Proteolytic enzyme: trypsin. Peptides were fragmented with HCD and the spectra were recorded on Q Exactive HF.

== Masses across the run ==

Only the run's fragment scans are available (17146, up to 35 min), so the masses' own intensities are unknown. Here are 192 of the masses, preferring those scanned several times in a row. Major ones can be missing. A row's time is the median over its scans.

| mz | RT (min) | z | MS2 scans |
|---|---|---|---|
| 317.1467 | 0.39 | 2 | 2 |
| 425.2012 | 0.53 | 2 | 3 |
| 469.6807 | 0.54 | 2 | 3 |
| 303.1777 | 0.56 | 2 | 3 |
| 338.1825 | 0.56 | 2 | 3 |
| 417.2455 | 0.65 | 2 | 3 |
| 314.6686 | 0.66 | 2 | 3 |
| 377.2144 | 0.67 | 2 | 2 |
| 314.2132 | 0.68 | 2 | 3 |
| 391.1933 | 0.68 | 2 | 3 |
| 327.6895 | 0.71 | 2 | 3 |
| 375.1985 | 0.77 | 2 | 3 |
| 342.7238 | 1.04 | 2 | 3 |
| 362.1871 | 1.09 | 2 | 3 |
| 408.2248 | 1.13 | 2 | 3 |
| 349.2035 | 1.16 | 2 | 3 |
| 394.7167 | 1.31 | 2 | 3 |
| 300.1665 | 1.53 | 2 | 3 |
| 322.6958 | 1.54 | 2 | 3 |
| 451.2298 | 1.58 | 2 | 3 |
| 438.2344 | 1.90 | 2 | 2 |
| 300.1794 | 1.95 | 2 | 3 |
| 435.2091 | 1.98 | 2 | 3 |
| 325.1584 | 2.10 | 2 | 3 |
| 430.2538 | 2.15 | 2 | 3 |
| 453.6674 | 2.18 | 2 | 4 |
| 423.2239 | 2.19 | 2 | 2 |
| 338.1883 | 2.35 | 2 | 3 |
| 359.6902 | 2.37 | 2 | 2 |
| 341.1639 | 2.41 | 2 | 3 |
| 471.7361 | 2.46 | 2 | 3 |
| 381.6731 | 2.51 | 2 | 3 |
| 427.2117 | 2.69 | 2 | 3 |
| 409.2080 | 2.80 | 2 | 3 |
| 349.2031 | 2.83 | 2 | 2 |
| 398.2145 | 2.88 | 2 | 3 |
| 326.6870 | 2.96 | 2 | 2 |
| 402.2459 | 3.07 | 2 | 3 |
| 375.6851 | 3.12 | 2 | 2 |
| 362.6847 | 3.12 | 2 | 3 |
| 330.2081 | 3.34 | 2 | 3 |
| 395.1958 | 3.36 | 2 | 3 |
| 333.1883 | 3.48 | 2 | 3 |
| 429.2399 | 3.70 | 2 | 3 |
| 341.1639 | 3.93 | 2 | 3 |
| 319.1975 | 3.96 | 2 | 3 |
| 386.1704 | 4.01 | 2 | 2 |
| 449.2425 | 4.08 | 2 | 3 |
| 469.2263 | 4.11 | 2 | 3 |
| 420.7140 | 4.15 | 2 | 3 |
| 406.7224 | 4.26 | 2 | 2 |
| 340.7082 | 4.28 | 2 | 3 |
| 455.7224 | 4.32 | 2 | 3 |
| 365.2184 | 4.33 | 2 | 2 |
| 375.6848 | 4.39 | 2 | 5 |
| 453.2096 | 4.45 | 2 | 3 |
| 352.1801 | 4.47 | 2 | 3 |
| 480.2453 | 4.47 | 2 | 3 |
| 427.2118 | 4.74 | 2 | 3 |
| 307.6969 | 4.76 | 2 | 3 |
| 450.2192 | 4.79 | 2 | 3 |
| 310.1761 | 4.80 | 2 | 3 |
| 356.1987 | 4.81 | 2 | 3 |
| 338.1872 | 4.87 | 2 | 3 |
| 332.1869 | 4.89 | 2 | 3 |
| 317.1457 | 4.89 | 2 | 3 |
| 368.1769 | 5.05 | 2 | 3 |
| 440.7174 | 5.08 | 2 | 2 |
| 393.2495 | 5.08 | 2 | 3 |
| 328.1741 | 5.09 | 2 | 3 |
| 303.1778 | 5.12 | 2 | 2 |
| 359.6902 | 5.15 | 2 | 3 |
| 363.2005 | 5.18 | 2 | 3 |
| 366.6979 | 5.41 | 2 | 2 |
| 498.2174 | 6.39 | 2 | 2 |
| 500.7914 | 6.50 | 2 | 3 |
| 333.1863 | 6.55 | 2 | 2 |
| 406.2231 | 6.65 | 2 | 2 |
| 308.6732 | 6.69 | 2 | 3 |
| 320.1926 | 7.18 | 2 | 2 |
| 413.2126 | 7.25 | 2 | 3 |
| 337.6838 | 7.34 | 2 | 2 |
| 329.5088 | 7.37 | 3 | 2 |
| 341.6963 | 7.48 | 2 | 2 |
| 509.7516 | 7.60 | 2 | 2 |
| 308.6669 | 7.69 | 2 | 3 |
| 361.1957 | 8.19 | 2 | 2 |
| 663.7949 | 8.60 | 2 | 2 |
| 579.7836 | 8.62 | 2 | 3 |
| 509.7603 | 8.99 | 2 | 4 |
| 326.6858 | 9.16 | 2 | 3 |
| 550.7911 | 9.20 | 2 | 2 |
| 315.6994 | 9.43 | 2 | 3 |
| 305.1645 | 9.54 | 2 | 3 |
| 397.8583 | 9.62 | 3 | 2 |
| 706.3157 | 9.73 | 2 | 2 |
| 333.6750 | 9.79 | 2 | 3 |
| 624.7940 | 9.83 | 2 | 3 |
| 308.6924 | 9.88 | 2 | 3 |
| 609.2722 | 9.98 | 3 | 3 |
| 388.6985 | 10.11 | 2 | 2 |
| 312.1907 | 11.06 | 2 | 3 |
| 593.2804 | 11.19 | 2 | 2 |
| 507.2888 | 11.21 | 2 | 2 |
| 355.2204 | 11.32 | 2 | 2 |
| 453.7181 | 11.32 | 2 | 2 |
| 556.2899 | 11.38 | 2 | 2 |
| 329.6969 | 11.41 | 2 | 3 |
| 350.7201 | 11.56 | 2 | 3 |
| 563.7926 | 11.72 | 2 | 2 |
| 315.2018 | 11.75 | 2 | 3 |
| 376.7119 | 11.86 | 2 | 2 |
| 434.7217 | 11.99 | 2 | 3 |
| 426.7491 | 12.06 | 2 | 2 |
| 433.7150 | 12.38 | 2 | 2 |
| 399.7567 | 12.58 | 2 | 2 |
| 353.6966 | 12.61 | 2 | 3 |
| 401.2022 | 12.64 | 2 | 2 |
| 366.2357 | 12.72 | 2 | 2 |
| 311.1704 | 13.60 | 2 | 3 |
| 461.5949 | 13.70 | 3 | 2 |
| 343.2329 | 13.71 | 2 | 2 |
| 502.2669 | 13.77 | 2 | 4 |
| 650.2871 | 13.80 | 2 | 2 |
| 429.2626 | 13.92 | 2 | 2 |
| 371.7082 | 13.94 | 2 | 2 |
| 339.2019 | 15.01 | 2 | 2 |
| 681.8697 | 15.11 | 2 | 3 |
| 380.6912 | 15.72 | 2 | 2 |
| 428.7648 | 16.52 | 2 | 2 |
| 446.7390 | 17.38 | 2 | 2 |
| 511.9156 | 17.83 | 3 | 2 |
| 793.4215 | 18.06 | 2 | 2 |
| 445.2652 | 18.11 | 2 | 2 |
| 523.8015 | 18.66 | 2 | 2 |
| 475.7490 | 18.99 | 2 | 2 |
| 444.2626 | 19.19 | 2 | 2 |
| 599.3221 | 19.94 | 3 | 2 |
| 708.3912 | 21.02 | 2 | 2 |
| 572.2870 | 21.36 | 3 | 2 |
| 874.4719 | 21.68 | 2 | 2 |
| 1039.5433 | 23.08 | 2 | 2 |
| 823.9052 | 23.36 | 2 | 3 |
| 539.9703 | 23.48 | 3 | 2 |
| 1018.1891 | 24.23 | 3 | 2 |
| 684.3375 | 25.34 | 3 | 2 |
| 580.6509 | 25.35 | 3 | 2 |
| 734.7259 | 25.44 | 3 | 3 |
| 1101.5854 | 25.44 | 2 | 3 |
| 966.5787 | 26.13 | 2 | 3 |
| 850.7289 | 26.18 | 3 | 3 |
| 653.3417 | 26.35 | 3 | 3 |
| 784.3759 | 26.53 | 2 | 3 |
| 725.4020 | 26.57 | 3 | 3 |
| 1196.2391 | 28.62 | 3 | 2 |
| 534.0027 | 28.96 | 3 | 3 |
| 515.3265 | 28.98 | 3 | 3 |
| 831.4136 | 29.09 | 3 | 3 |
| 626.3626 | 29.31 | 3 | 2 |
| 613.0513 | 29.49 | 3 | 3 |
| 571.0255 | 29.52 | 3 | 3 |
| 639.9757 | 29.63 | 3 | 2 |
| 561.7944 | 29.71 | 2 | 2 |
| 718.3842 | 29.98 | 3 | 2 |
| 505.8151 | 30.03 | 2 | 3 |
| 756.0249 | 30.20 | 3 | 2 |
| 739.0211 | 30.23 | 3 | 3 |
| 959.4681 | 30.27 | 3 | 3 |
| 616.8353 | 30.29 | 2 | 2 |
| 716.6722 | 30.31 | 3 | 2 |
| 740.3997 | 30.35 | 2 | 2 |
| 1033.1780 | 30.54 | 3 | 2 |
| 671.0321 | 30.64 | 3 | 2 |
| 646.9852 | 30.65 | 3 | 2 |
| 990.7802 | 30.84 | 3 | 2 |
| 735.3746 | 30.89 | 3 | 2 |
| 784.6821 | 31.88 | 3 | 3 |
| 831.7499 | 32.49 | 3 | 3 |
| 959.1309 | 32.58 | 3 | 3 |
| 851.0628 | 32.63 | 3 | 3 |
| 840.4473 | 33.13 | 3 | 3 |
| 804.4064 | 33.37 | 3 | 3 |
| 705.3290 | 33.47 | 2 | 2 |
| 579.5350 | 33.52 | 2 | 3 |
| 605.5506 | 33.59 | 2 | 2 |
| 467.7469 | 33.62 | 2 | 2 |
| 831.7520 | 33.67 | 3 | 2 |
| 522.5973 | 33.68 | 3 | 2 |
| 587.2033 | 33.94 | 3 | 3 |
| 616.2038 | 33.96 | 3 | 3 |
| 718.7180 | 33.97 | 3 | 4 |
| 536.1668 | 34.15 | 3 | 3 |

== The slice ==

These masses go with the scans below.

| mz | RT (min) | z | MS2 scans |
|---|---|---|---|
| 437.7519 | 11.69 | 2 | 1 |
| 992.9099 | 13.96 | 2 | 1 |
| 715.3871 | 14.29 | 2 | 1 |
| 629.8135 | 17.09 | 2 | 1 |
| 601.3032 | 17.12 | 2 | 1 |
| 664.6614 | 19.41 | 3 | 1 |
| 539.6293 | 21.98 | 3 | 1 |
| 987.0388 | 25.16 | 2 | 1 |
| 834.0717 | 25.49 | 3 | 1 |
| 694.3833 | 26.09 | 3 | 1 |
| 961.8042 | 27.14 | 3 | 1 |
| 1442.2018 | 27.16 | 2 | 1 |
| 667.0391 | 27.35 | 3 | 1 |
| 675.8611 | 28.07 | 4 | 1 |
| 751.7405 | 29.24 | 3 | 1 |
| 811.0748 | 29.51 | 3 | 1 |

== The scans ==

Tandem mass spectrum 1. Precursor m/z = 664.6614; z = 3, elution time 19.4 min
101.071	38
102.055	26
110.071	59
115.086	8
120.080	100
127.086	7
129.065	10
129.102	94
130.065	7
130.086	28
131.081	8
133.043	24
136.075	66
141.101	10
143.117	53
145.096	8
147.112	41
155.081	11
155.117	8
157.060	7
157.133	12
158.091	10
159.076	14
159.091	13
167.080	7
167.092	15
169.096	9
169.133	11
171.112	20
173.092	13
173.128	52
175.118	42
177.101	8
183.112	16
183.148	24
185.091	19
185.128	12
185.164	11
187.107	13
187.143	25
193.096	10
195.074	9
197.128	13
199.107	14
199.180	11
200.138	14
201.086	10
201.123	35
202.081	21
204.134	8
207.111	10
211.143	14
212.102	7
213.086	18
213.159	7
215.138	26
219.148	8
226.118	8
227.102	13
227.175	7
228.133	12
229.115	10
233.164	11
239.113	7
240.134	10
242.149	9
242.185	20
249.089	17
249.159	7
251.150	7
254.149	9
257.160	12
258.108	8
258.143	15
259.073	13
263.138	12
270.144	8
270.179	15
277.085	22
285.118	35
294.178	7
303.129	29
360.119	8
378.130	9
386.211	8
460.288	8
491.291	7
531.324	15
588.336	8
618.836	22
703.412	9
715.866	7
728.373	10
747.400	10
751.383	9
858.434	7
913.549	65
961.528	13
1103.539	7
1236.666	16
Putative IDs:
- M[Oxidation]ETLASLYNDHLAELQK	90%
Peak assignments: 101.071 imm. Q, 102.055 imm. E, 110.071 imm. H, 129.102 y1-H2O, 130.086 y1-NH3, 136.075 imm. Y, 147.112 y1, 213.086 b2-CH4SO, 249.089 a2, 257.160 y2-H2O, 258.143 y2-NH3, 259.073 b2-H2O, 277.085 b2, 360.119 b3-H2O, 378.130 b3, 588.336 y5, 715.866 y12²⁺, 751.383 y13²⁺

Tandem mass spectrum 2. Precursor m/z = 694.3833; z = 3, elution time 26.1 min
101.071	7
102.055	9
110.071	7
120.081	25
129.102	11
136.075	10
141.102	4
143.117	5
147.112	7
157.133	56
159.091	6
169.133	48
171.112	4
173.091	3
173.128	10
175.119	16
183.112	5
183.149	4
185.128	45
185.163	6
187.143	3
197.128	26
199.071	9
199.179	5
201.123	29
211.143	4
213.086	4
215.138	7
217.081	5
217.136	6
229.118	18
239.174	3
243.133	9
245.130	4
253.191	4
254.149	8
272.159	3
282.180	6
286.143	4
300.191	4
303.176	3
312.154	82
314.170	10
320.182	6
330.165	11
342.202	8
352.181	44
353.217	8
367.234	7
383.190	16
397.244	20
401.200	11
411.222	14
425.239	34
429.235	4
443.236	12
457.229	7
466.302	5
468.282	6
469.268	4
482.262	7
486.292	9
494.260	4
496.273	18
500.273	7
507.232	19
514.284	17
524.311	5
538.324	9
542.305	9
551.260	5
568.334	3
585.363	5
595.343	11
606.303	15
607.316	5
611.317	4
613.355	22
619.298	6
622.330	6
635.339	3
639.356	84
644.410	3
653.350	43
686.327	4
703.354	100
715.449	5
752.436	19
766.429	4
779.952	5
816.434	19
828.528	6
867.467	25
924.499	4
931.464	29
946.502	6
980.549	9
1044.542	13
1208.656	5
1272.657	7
Putative IDs:
- ALESLVPVDIIDLPVGM[Oxidation]QR	99%
Peak assignments: 101.071 imm. Q, 102.055 imm. E, 157.133 a2, 175.119 y1, 185.128 b2, 254.149 int. PVG, 282.180 int. SLV-H2O, 300.191 int. SLV, 303.176 y2, 312.154 int. PVD, 314.170 b3, 320.182 y6-CH4SO²⁺, 330.165 int. LES, 342.202 int. DII, 352.181 y6²⁺, 367.234 int. LPVG, 383.190 b4-H2O, 397.244 int. SLVP, 401.200 b4, 411.222 int. VPVD, 425.239 int. PVDI, 429.235 int. ESLV, 443.236 y4-CH4SO, 457.229 y8-H2O²⁺, 486.292 a5, 496.273 b5-H2O, 507.232 y4, 514.284 b5, 538.324 int. PVDII, 542.305 y5-CH4SO, 585.363 a6, 595.343 b6-H2O, 606.303 y5, 613.355 b6, 639.356 y6-CH4SO, 653.350 int. PVDIID, 686.327 y6-NH3, 703.354 y6, 752.436 y7-CH4SO, 816.434 y7, 867.467 y8-CH4SO, 924.499 b9, 931.464 y8, 980.549 y9-CH4SO, 1044.542 y9, 1208.656 y11-CH4SO, 1272.657 y11

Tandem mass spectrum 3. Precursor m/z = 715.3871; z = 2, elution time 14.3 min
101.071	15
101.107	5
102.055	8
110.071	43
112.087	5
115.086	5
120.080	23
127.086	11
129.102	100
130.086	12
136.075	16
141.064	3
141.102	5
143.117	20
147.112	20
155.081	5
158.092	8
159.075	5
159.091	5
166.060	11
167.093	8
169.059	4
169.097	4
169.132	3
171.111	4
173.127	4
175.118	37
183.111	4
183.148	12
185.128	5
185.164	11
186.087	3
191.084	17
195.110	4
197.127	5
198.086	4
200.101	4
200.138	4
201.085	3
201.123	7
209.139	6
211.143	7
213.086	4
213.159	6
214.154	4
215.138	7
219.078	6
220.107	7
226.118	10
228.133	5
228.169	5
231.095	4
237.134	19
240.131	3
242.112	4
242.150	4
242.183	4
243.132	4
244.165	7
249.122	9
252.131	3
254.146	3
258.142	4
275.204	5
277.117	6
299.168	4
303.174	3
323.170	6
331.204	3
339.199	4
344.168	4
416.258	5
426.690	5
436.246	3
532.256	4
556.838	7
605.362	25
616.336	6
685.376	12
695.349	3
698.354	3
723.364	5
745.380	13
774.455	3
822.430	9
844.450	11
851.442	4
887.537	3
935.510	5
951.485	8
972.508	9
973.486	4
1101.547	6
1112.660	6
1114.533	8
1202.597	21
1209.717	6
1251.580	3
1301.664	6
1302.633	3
Putative IDs:
- KVTEQVEAELAGR	99%
Peak assignments: 101.071 imm. Q, 101.107 a1, 102.055 imm. E, 112.087 imm. R-NH3, 158.092 y1-NH3, 175.118 y1, 211.143 b2-NH3, 228.169 b2, 303.174 y3, 416.258 y4, 616.336 y6, 685.376 b6, 745.380 y7, 844.450 y8, 972.508 y9, 1101.547 y10, 1202.597 y11, 1301.664 y12

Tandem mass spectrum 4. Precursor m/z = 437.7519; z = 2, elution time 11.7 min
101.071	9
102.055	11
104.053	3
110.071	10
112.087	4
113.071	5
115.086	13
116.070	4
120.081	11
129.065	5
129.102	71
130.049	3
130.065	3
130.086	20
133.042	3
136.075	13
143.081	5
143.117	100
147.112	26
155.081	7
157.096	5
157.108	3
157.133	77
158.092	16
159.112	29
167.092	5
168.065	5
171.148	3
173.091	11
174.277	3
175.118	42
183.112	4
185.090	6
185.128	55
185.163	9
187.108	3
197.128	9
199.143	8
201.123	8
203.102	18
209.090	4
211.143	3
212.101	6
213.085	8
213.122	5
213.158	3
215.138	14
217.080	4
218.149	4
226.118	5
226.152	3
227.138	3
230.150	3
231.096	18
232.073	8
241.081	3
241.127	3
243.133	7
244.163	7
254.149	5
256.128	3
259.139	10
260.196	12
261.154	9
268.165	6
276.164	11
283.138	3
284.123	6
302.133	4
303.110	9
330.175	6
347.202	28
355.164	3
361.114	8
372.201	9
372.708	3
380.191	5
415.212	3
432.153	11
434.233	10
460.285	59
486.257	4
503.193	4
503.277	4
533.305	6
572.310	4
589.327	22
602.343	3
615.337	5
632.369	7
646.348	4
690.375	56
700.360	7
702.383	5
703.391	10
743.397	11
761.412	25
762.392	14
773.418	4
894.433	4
Putative IDs:
- LATEIATR	99%
Peak assignments: 102.055 imm. E, 112.087 imm. R-NH3, 157.108 y1-H2O, 157.133 a2, 158.092 y1-NH3, 175.118 y1, 185.128 b2, 259.139 y2-NH3, 268.165 b3-H2O, 276.164 y2, 284.123 int. ATE-H2O, 302.133 int. ATE, 330.175 y3-NH3, 347.202 y3, 372.201 y7-H2O²⁺, 460.285 y4, 589.327 y5, 690.375 y6, 743.397 y7-H2O, 761.412 y7

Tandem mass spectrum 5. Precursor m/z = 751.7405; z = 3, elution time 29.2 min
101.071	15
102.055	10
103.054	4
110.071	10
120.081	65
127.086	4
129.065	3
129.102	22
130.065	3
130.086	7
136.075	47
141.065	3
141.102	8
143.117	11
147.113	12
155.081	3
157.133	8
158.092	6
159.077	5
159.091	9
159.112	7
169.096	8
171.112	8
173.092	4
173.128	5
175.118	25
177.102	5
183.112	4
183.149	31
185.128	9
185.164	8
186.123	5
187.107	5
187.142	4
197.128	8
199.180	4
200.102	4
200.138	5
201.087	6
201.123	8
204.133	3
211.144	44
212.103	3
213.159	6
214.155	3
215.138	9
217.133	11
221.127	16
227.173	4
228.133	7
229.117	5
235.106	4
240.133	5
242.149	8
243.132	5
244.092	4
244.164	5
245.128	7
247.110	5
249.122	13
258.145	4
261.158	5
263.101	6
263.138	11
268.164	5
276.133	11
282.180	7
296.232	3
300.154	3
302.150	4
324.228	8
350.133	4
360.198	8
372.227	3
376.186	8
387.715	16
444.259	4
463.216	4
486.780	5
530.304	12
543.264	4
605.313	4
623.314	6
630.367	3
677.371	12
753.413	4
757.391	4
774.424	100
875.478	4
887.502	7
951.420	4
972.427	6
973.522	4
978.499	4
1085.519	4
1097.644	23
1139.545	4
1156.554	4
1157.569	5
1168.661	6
Putative IDs:
- TFFQVSDFIAPLIPFGLGAGR	99%
Peak assignments: 101.071 imm. Q, 120.081 imm. F, 158.092 y1-NH3, 175.118 y1, 221.127 a2, 228.133 int. GLG, 242.149 int. LGA, 249.122 b2, 282.180 int. IAP, 302.150 int. PFG, 324.228 int. PLI, 350.133 int. SDF, 360.198 y4, 376.186 int. DFI, 387.715 y8²⁺, 444.259 y9²⁺, 463.216 int. SDFI, 530.304 y6, 605.313 b5-H2O, 623.314 b5, 677.371 y7, 757.391 y8-NH3, 774.424 y8, 887.502 y9, 972.427 b8, 1085.519 b9, 1097.644 y11, 1139.545 b10-NH3, 1156.554 b10, 1168.661 y12

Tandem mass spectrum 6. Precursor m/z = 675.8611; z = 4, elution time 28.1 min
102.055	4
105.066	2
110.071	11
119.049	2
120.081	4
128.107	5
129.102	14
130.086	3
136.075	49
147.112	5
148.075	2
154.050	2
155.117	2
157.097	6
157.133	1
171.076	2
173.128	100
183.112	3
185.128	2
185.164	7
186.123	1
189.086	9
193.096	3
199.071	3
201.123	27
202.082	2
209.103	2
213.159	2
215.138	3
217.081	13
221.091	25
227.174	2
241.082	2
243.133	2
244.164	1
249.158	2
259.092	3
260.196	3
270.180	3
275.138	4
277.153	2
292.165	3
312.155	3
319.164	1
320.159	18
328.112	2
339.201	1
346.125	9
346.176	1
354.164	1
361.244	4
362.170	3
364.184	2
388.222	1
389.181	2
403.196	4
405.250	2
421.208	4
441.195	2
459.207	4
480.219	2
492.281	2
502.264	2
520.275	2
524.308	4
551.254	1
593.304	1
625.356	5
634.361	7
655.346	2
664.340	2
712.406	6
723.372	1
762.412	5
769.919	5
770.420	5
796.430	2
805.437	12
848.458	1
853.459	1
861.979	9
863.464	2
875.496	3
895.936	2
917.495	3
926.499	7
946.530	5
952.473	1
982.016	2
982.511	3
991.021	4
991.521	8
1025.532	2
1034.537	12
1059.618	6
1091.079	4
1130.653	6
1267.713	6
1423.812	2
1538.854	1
Putative IDs:
- SIYGVLSEELADGVHALALHTYTLK	99%
Peak assignments: 102.055 imm. E, 110.071 imm. H, 129.102 y1-H2O, 130.086 y1-NH3, 136.075 imm. Y, 147.112 y1, 157.097 int. GV, 157.133 int. LA-CO, 173.128 a2, 183.112 b2-H2O, 185.128 int. LA, 185.164 int. VL-CO, 189.086 int. SE-CO, 193.096 int. YG-CO, 199.071 int. SE-H2O, 201.123 b2, 209.103 int. HA, 213.159 int. VL, 215.138 int. TL, 217.081 int. SE, 221.091 int. YG, 241.082 int. EE-H2O, 243.133 int. EL, 249.158 int. IY-CO, 259.092 int. EE, 260.196 y2, 270.180 int. GVL, 277.153 int. IY, 320.159 int. YGV, 328.112 int. SEE-H2O, 346.125 int. SEE, 346.176 b3-H2O, 361.244 y3, 364.184 b3, 403.196 b4-H2O, 421.208 b4, 459.207 int. LSEE, 492.281 a5, 502.264 b5-H2O, 520.275 b5, 524.308 y4, 625.356 y5, 634.361 y11²⁺, 712.406 y13²⁺, 762.412 y6, 769.919 y14²⁺, 770.420 y14²⁺ isotope, 796.430 y15-H2O²⁺, 805.437 y15²⁺, 853.459 y16-NH3²⁺, 861.979 y16²⁺, 875.496 y7, 917.495 y17-H2O²⁺, 926.499 y17²⁺, 946.530 y8, 982.016 y18-H2O²⁺, 982.511 y18-NH3²⁺, 991.021 y18²⁺, 991.521 y18²⁺ isotope, 1025.532 y19-H2O²⁺, 1034.537 y19²⁺, 1059.618 y9, 1091.079 y20²⁺, 1130.653 y10, 1267.713 y11, 1423.812 y13

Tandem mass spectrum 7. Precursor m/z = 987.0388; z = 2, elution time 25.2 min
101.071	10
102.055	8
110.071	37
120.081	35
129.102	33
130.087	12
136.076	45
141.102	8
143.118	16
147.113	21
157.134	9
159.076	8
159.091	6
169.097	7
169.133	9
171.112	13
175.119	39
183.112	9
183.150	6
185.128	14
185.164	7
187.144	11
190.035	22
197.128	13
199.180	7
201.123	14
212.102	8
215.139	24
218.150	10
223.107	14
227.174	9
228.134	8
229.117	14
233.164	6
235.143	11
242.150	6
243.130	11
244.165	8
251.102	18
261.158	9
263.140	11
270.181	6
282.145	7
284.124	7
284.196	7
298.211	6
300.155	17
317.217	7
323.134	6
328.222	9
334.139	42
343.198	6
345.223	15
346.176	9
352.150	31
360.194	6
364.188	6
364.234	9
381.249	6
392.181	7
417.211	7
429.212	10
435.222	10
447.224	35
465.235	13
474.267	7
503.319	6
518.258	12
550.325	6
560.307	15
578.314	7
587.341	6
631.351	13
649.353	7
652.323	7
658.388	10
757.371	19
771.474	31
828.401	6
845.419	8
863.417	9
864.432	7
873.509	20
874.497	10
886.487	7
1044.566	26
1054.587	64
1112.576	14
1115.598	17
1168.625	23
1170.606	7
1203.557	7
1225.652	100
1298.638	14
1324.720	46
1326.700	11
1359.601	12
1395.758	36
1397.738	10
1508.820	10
Putative IDs:
- SYTLLAVGNPADLAIEAVR	99%
Peak assignments: 102.055 imm. E, 136.076 imm. Y, 141.102 int. PA-CO, 143.118 int. AV-CO, 157.134 int. LA-CO, 169.097 int. PA, 171.112 int. AV, 175.119 y1, 185.128 int. LA, 187.144 int. TL-CO, 197.128 int. TL-H2O, 199.180 int. LL-CO, 201.123 int. DL-CO, 212.102 int. NP, 215.139 int. TL, 223.107 a2, 227.174 int. LL, 228.134 int. AVG, 229.117 int. DL, 251.102 b2, 284.124 int. PAD, 284.196 int. LAV, 298.211 int. LLA, 300.155 int. ADL, 328.222 int. TLL, 334.139 b3-H2O, 345.223 y3, 352.150 b3, 447.224 b4-H2O, 465.235 b4, 474.267 y4, 550.325 a5, 560.307 b5-H2O, 578.314 b5, 587.341 y5, 631.351 b6-H2O, 649.353 b6, 658.388 y6, 771.474 y7, 886.487 y8, 1054.587 y10, 1168.625 y11, 1225.652 y12, 1324.720 y13, 1395.758 y14, 1508.820 y15

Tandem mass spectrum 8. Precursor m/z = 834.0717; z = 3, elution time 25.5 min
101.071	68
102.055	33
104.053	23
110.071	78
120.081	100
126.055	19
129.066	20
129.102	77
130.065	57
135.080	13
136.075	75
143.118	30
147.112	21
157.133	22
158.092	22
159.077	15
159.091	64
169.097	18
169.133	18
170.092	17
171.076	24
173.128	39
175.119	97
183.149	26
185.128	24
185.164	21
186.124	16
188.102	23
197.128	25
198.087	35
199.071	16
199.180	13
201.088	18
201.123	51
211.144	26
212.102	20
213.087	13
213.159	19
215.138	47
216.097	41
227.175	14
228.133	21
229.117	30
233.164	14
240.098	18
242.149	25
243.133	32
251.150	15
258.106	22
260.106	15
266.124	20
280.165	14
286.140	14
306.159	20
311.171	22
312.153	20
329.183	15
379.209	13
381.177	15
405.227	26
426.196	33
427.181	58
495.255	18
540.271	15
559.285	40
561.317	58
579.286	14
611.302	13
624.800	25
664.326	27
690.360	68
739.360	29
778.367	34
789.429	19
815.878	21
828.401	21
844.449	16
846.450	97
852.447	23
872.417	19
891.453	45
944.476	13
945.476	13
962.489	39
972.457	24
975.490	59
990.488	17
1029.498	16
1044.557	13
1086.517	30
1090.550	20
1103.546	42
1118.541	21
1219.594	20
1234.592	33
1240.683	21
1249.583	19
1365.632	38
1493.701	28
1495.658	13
Putative IDs:
- QSLDLAELHQMMQEGVEGVVMR	99%
Peak assignments: 101.071 a1, 102.055 imm. E, 104.053 imm. M, 110.071 imm. H, 157.133 int. LA-CO, 158.092 y1-NH3, 173.128 int. SL-CO, 175.119 y1, 185.128 int. LA, 188.102 a2, 198.087 b2-H2O, 199.071 b2-NH3, 201.088 int. AE, 201.123 int. SL, 215.138 int. EL-CO, 216.097 b2, 229.117 int. LD, 240.098 int. QE-H2O, 243.133 int. EL, 251.150 int. LH, 258.106 int. QE, 260.106 int. QM, 266.124 int. HQ, 286.140 int. EGV, 306.159 y2, 311.171 b3-H2O, 312.153 b3-NH3, 329.183 b3, 379.209 int. LHQ, 405.227 y3, 426.196 b4-H2O, 427.181 b4-NH3, 495.255 b9-H2O²⁺, 540.271 b5-NH3, 559.285 b10-H2O²⁺, 561.317 y5, 611.302 b6-NH3, 624.800 b11-H2O²⁺, 690.360 y6, 739.360 b7-H2O, 789.429 y7, 815.878 y14²⁺, 828.401 prec-NH3³⁺, 846.450 y8, 852.447 b8-H2O, 872.417 y15²⁺, 972.457 y17²⁺, 975.490 y9, 990.488 b9-NH3, 1086.517 y19²⁺, 1103.546 y10, 1118.541 b10-NH3, 1234.592 y11, 1249.583 b11-NH3, 1365.632 y12, 1493.701 y13

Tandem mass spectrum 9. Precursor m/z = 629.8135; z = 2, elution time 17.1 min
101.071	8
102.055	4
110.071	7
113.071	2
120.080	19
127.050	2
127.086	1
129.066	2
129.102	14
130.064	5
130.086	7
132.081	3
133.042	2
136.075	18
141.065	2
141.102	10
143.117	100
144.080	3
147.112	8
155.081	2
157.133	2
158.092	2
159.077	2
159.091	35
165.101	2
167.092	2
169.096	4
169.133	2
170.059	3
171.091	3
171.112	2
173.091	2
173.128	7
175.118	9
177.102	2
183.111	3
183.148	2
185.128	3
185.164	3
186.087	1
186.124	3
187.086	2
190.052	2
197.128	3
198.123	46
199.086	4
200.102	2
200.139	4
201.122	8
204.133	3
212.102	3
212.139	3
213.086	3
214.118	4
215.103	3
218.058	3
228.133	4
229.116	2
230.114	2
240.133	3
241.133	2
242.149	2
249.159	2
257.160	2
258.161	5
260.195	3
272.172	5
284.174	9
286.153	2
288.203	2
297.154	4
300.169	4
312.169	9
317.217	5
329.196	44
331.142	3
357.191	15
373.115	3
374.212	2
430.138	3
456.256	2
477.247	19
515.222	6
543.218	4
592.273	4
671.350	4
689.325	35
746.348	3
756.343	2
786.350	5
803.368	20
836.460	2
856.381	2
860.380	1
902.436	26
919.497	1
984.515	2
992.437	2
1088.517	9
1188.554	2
Putative IDs:
- [Carbamidomethyl]-LWVNPDC[Carbamidomethyl]GLK	90%
Peak assignments: 129.102 y1-H2O, 130.086 y1-NH3, 133.042 imm. C(cam), 143.117 a1, 147.112 y1, 159.091 imm. W, 171.112 b1, 186.124 int. VN-CO, 212.102 int. NP, 213.086 int. PD, 214.118 int. VN, 218.058 int. C[Carbamidomethyl]G, 258.161 int. WV-CO, 260.195 y2, 286.153 int. WV, 317.217 y3, 329.196 a2, 331.142 int. C[Carbamidomethyl]GL, 357.191 b2, 373.115 int. PDC[Carbamidomethyl], 430.138 int. PDC[Carbamidomethyl]G, 456.256 b3, 477.247 y4, 543.218 int. PDC[Carbamidomethyl]GL, 592.273 y5, 689.325 y6, 803.368 y7, 902.436 y8, 1088.517 y9

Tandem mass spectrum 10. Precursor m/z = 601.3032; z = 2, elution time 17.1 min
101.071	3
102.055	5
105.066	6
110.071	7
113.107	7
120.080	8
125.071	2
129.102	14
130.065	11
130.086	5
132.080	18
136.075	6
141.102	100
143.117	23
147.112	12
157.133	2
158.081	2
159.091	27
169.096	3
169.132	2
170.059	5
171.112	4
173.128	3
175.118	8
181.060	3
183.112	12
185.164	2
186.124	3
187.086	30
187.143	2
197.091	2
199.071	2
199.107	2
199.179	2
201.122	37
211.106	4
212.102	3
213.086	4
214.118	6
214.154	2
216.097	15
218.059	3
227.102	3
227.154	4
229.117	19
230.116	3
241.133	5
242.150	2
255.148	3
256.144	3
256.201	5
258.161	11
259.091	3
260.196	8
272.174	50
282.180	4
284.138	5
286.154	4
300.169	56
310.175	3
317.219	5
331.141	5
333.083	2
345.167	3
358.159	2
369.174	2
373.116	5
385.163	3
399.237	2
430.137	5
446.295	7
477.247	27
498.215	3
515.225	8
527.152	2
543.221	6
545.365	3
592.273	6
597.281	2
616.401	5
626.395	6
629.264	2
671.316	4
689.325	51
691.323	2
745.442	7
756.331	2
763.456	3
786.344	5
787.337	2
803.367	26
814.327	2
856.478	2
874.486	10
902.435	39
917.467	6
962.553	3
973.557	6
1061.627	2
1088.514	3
Against scan 9, this peptide measures about 57.02 Da lighter. The peaks in common include that scan's y2, y3, y4, y5, y6, y7, y8 and y9. Shifted by that mass: that scan's b2 to 300.169, b3 to 399.237.
Putative IDs:
- LWVNPDC[Carbamidomethyl]GLK	99%
Peak assignments: 129.102 y1-H2O, 130.086 y1-NH3, 147.112 y1, 159.091 imm. W, 260.196 y2, 272.174 a2, 300.169 b2, 317.219 y3, 331.141 int. C[Carbamidomethyl]GL, 333.083 int. DC[Carbamidomethyl]G, 345.167 y6²⁺, 373.116 int. PDC[Carbamidomethyl], 399.237 b3, 430.137 int. PDC[Carbamidomethyl]G, 477.247 y4, 543.221 int. PDC[Carbamidomethyl]GL, 592.273 y5, 671.316 y6-H2O, 689.325 y6, 786.344 y7-NH3, 803.367 y7, 902.435 y8, 1088.514 y9

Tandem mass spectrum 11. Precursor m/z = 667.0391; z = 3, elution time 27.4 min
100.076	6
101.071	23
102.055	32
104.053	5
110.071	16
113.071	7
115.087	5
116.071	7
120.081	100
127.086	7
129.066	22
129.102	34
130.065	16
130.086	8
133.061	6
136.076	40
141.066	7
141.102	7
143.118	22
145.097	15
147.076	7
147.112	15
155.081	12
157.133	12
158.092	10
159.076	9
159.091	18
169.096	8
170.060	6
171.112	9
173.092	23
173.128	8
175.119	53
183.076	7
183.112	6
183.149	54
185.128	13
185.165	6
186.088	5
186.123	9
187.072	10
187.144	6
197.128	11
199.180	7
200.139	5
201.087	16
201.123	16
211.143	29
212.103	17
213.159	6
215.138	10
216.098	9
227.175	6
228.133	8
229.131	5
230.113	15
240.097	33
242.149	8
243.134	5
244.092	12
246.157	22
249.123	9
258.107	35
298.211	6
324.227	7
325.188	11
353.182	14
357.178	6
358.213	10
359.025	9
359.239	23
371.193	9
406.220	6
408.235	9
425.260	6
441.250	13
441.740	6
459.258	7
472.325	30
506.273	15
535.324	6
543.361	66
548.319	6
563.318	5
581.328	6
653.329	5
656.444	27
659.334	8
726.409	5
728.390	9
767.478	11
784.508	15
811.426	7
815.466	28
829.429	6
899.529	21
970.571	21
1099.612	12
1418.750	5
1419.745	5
Putative IDs:
- EQLPIFTAEADQLALLAR	90%
Peak assignments: 101.071 imm. Q, 102.055 a1, 120.081 imm. F, 145.097 int. TA-CO, 155.081 int. TA-H2O, 157.133 int. LA-CO, 158.092 y1-NH3, 159.076 int. AD-CO, 173.092 int. TA, 175.119 y1, 183.076 int. AE-H2O, 183.149 int. LP-CO, 185.128 int. LA, 187.072 int. AD, 199.180 int. LL-CO, 201.087 int. AE, 211.143 int. LP, 216.098 int. DQ-CO, 227.175 int. LL, 229.131 y2-NH3, 230.113 a2, 240.097 b2-H2O, 242.149 int. QL, 244.092 int. DQ, 246.157 y2, 249.123 int. FT, 258.107 b2, 298.211 int. LAL, 324.227 int. LPI, 353.182 b3-H2O, 357.178 int. DQL, 358.213 int. PIF, 359.239 y3, 371.193 b3, 459.258 int. PIFT, 472.325 y4, 543.361 y5, 563.318 b5-H2O, 581.328 b5, 656.444 y6, 728.390 b6, 767.478 y7-NH3, 784.508 y7, 811.426 b7-H2O, 899.529 y8, 970.571 y9, 1099.612 y10, 1418.750 y13, 1419.745 y13 isotope

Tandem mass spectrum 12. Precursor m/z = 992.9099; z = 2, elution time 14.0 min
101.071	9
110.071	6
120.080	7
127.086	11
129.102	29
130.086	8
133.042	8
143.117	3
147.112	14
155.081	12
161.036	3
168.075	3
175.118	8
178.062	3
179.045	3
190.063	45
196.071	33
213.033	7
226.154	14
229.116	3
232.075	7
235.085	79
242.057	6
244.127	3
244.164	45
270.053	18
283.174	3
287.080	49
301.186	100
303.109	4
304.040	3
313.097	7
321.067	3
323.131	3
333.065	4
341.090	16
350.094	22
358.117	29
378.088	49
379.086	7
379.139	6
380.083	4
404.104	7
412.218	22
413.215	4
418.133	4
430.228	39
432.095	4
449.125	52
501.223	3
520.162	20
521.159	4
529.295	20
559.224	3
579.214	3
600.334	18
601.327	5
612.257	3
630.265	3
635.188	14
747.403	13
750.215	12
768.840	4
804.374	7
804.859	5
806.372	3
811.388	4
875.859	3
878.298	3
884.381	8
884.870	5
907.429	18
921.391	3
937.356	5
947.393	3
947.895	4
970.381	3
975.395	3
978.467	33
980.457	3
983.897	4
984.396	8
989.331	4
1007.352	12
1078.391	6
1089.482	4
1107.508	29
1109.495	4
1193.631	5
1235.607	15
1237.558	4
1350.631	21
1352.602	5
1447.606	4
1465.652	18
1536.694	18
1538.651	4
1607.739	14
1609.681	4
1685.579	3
Putative IDs:
- [Carbamidomethyl]-C[Carbamidomethyl]C[Carbamidomethyl]AADDKEAC[Carbamidomethyl]FAVEGPK	90%
Peak assignments: 120.080 imm. F, 127.086 int. GP-CO, 129.102 y1-H2O, 130.086 y1-NH3, 133.042 imm. C(cam), 147.112 y1, 155.081 int. GP, 190.063 a1, 226.154 y2-H2O, 229.116 int. VE, 232.075 int. C[Carbamidomethyl]A, 244.127 int. DK, 244.164 y2, 283.174 y3-H2O, 301.186 y3, 303.109 int. C[Carbamidomethyl]AA, 350.094 a2, 378.088 b2, 379.139 int. AC[Carbamidomethyl]F, 412.218 y4-H2O, 430.228 y4, 449.125 b3, 520.162 b4, 529.295 y5, 600.334 y6, 635.188 b5, 747.403 y7, 750.215 b6, 804.374 y15²⁺, 884.381 y16²⁺, 907.429 y8, 978.467 y9, 983.897 prec-H2O²⁺, 984.396 prec-NH3²⁺, 1007.352 b8, 1078.391 b9, 1107.508 y10, 1235.607 y11, 1350.631 y12, 1465.652 y13, 1536.694 y14, 1607.739 y15

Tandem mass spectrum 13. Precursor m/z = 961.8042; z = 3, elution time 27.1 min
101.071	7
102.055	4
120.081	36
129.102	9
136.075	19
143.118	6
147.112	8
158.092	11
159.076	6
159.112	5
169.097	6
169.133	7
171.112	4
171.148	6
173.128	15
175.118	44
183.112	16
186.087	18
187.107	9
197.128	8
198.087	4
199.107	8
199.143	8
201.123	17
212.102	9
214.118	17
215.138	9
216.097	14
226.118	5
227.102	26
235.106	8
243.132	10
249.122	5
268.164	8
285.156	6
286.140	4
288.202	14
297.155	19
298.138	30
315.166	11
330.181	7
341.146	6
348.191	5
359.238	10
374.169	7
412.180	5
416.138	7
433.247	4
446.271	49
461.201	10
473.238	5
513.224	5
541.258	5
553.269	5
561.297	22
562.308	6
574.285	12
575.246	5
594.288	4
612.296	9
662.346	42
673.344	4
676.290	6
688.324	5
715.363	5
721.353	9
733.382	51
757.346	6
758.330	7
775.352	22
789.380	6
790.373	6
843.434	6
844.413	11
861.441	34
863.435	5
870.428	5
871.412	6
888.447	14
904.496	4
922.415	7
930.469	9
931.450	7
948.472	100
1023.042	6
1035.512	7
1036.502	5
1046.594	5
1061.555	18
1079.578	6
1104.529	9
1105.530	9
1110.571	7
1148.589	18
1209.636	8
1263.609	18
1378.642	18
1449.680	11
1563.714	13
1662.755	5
Putative IDs:
- VTNPEAYLFSVVNADDSLSQATDSALR	99%
Peak assignments: 101.071 imm. Q, 102.055 imm. E, 120.081 imm. F, 136.075 imm. Y, 158.092 y1-NH3, 159.076 int. SA, 159.112 int. SV-CO, 169.097 int. SV-H2O, 171.148 int. VV-CO, 173.128 a2, 175.118 y1, 183.112 b2-H2O, 186.087 int. NA, 187.107 int. SV, 198.087 int. TN-H2O, 199.107 int. PE-CO, 199.143 int. VV, 201.123 b2, 212.102 int. NP, 214.118 int. VN, 216.097 int. TN, 227.102 int. PE, 235.106 int. AY, 285.156 int. VNA, 288.202 y2, 297.155 b3-H2O, 298.138 b3-NH3, 315.166 b3, 341.146 int. NPE, 348.191 int. AYL, 359.238 y3, 412.180 int. NPEA, 416.138 int. NADD, 433.247 int. FSVV, 446.271 y4, 461.201 int. PEAY, 541.258 b5, 561.297 y5, 574.285 int. PEAYL, 594.288 b6-H2O, 612.296 b6, 662.346 y6, 721.353 int. PEAYLF, 733.382 y7, 757.346 b7-H2O, 758.330 b7-NH3, 843.434 y8-H2O, 844.413 y8-NH3, 861.441 y8, 870.428 b8-H2O, 871.412 b8-NH3, 888.447 b8, 930.469 y9-H2O, 931.450 y9-NH3, 948.472 y9, 1035.512 b9, 1061.555 y10, 1104.529 b10-H2O, 1105.530 b10-H2O isotope, 1148.589 y11, 1263.609 y12, 1378.642 y13, 1449.680 y14, 1563.714 y15

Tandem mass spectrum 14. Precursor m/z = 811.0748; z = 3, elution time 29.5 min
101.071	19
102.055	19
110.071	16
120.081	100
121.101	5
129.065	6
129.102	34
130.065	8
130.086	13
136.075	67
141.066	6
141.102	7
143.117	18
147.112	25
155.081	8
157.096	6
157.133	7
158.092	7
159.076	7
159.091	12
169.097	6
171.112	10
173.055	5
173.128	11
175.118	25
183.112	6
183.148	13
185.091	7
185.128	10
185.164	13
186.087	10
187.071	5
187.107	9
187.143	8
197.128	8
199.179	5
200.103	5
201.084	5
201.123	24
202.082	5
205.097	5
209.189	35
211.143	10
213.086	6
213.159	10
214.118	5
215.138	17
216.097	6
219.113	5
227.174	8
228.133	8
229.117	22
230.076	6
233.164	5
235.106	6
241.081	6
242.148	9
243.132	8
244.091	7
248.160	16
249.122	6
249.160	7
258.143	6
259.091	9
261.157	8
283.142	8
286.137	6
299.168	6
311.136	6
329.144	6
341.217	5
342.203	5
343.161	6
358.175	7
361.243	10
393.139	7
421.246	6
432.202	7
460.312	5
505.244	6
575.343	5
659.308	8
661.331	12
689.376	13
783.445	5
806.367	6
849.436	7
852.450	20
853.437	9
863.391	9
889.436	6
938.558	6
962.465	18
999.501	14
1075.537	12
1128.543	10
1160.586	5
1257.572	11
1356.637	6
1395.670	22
Putative IDs:
- VSDPIM[Oxidation]FGVIVEEFYNDVLTK	99%
Peak assignments: 102.055 imm. E, 120.081 imm. F, 129.102 y1-H2O, 130.086 y1-NH3, 136.075 imm. Y, 147.112 y1, 169.097 b2-H2O, 187.107 b2, 248.160 y2, 329.144 int. NDV, 342.203 int. IVE, 361.243 y3, 393.139 int. YND, 460.312 y4, 505.244 int. PIM[Oxidation]F, 575.343 y5, 659.308 b6, 661.331 int. PIM[Oxidation]FGV, 689.376 y6, 806.367 b7, 852.450 y7, 863.391 b8, 962.465 b9, 999.501 y8, 1075.537 b10, 1128.543 y9

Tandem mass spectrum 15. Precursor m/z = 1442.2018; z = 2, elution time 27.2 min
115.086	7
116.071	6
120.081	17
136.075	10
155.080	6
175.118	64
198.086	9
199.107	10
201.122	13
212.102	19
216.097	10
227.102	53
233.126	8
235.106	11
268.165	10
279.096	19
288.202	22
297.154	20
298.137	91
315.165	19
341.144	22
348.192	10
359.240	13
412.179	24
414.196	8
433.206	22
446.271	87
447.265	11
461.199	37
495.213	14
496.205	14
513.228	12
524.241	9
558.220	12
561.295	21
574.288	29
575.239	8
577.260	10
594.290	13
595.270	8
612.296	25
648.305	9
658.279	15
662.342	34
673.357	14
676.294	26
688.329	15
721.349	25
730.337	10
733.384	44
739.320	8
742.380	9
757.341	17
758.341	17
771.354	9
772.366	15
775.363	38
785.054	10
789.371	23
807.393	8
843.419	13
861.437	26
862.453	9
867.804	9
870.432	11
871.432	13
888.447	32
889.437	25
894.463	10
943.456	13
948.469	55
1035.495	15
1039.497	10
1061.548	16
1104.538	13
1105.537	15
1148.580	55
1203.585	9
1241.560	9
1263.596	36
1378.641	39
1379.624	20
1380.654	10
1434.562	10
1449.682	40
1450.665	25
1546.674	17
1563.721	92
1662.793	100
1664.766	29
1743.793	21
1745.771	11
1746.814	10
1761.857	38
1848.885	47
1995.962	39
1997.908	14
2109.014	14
The same neutral mass as scan 13, in a different charge state and at about the same time. Recurring here: scan 13's y8, y9, y10, y11, y12, y13, y14 and y15.
Putative IDs:
- VTNPEAYLFSVVNADDSLSQATDSALR	99%
Peak assignments: 120.081 imm. F, 136.075 imm. Y, 175.118 y1, 198.086 int. TN-H2O, 199.107 int. PE-CO, 201.122 b2, 212.102 int. NP, 216.097 int. TN, 227.102 int. PE, 235.106 int. AY, 288.202 y2, 297.154 b3-H2O, 298.137 b3-NH3, 315.165 b3, 341.144 int. NPE, 348.192 int. AYL, 359.240 y3, 412.179 int. NPEA, 446.271 y4, 461.199 int. PEAY, 524.241 b5-NH3, 561.295 y5, 574.288 int. PEAYL, 594.290 b6-H2O, 595.270 b6-NH3, 612.296 b6, 662.342 y6, 721.349 int. PEAYLF, 733.384 y7, 757.341 b7-H2O, 758.341 b7-NH3, 775.363 b7, 843.419 y8-H2O, 861.437 y8, 870.432 b8-H2O, 888.447 b8, 948.469 y9, 1035.495 b9, 1061.548 y10, 1104.538 b10-H2O, 1105.537 b10-H2O isotope, 1148.580 y11, 1203.585 b11-H2O, 1263.596 y12, 1378.641 y13, 1449.682 y14, 1546.674 y15-NH3, 1563.721 y15, 1662.793 y16, 1761.857 y17, 1848.885 y18, 1995.962 y19, 2109.014 y20

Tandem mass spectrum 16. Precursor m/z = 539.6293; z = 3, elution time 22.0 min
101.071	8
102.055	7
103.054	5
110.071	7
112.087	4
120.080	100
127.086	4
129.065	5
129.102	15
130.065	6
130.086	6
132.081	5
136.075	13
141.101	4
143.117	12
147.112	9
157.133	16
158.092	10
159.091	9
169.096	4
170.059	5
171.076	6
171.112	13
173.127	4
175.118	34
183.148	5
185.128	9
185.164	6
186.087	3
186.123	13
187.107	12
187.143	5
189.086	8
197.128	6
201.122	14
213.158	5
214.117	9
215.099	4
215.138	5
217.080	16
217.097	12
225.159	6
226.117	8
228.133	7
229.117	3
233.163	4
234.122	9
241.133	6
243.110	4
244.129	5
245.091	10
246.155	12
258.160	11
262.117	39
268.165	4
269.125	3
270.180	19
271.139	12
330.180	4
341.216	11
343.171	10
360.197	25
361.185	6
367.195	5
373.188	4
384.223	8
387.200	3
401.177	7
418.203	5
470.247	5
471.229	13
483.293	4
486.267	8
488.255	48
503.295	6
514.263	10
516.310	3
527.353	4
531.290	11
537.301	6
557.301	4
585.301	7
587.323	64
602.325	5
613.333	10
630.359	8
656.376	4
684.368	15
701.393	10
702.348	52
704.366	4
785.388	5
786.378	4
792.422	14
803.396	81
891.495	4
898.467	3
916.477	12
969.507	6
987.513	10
Putative IDs:
- FNVGLVAITDVQNAR	99%
Peak assignments: 101.071 imm. Q, 112.087 imm. R-NH3, 120.080 imm. F, 143.117 int. GL-CO, 157.133 int. AI-CO, 158.092 y1-NH3, 171.112 int. GL, 175.118 y1, 185.128 int. AI, 185.164 int. LV-CO, 186.087 int. NA, 186.123 int. NV-CO, 187.107 int. DV-CO, 187.143 int. IT-CO, 189.086 int. TD-CO, 197.128 int. IT-H2O, 213.158 int. LV, 214.117 int. NV, 215.099 int. DV, 215.138 int. IT, 217.080 int. TD, 228.133 int. VQ, 234.122 a2, 243.110 int. QN, 245.091 b2-NH3, 246.155 y2, 262.117 b2, 270.180 int. VGL, 271.139 int. NVG, 341.216 int. GLVA, 343.171 b3-H2O, 360.197 y3, 361.185 b3, 384.223 int. NVGL, 401.177 b4-NH3, 418.203 b4, 470.247 y4-H2O, 471.229 y4-NH3, 488.255 y4, 503.295 a5, 514.263 b5-NH3, 531.290 b5, 587.323 y5, 613.333 b6-NH3, 630.359 b6, 684.368 b7-NH3, 701.393 b7, 702.348 y6, 785.388 y7-H2O, 803.396 y7, 898.467 y8-H2O, 916.477 y8, 969.507 y9-H2O, 987.513 y9

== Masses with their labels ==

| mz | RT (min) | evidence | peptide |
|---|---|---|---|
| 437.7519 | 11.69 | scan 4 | LATEIATR |
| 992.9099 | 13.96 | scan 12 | [Carbamidomethyl]-C[Carbamidomethyl]C[Carbamidomethyl]AADDKEAC[Carbamidomethyl]FAVEGPK |
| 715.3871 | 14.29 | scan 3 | KVTEQVEAELAGR |
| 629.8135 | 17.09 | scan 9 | [Carbamidomethyl]-LWVNPDC[Carbamidomethyl]GLK |
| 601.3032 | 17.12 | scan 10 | LWVNPDC[Carbamidomethyl]GLK |
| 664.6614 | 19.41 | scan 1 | M[Oxidation]ETLASLYNDHLAELQK |
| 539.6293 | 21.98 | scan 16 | FNVGLVAITDVQNAR |
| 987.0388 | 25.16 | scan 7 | SYTLLAVGNPADLAIEAVR |
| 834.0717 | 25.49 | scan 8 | QSLDLAELHQMMQEGVEGVVMR |
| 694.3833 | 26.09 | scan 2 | ALESLVPVDIIDLPVGM[Oxidation]QR |
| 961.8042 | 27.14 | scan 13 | VTNPEAYLFSVVNADDSLSQATDSALR |
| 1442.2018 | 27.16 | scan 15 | VTNPEAYLFSVVNADDSLSQATDSALR |
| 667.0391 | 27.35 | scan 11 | EQLPIFTAEADQLALLAR |
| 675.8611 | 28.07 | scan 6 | SIYGVLSEELADGVHALALHTYTLK |
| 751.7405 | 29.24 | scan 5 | TFFQVSDFIAPLIPFGLGAGR |
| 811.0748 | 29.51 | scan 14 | VSDPIM[Oxidation]FGVIVEEFYNDVLTK |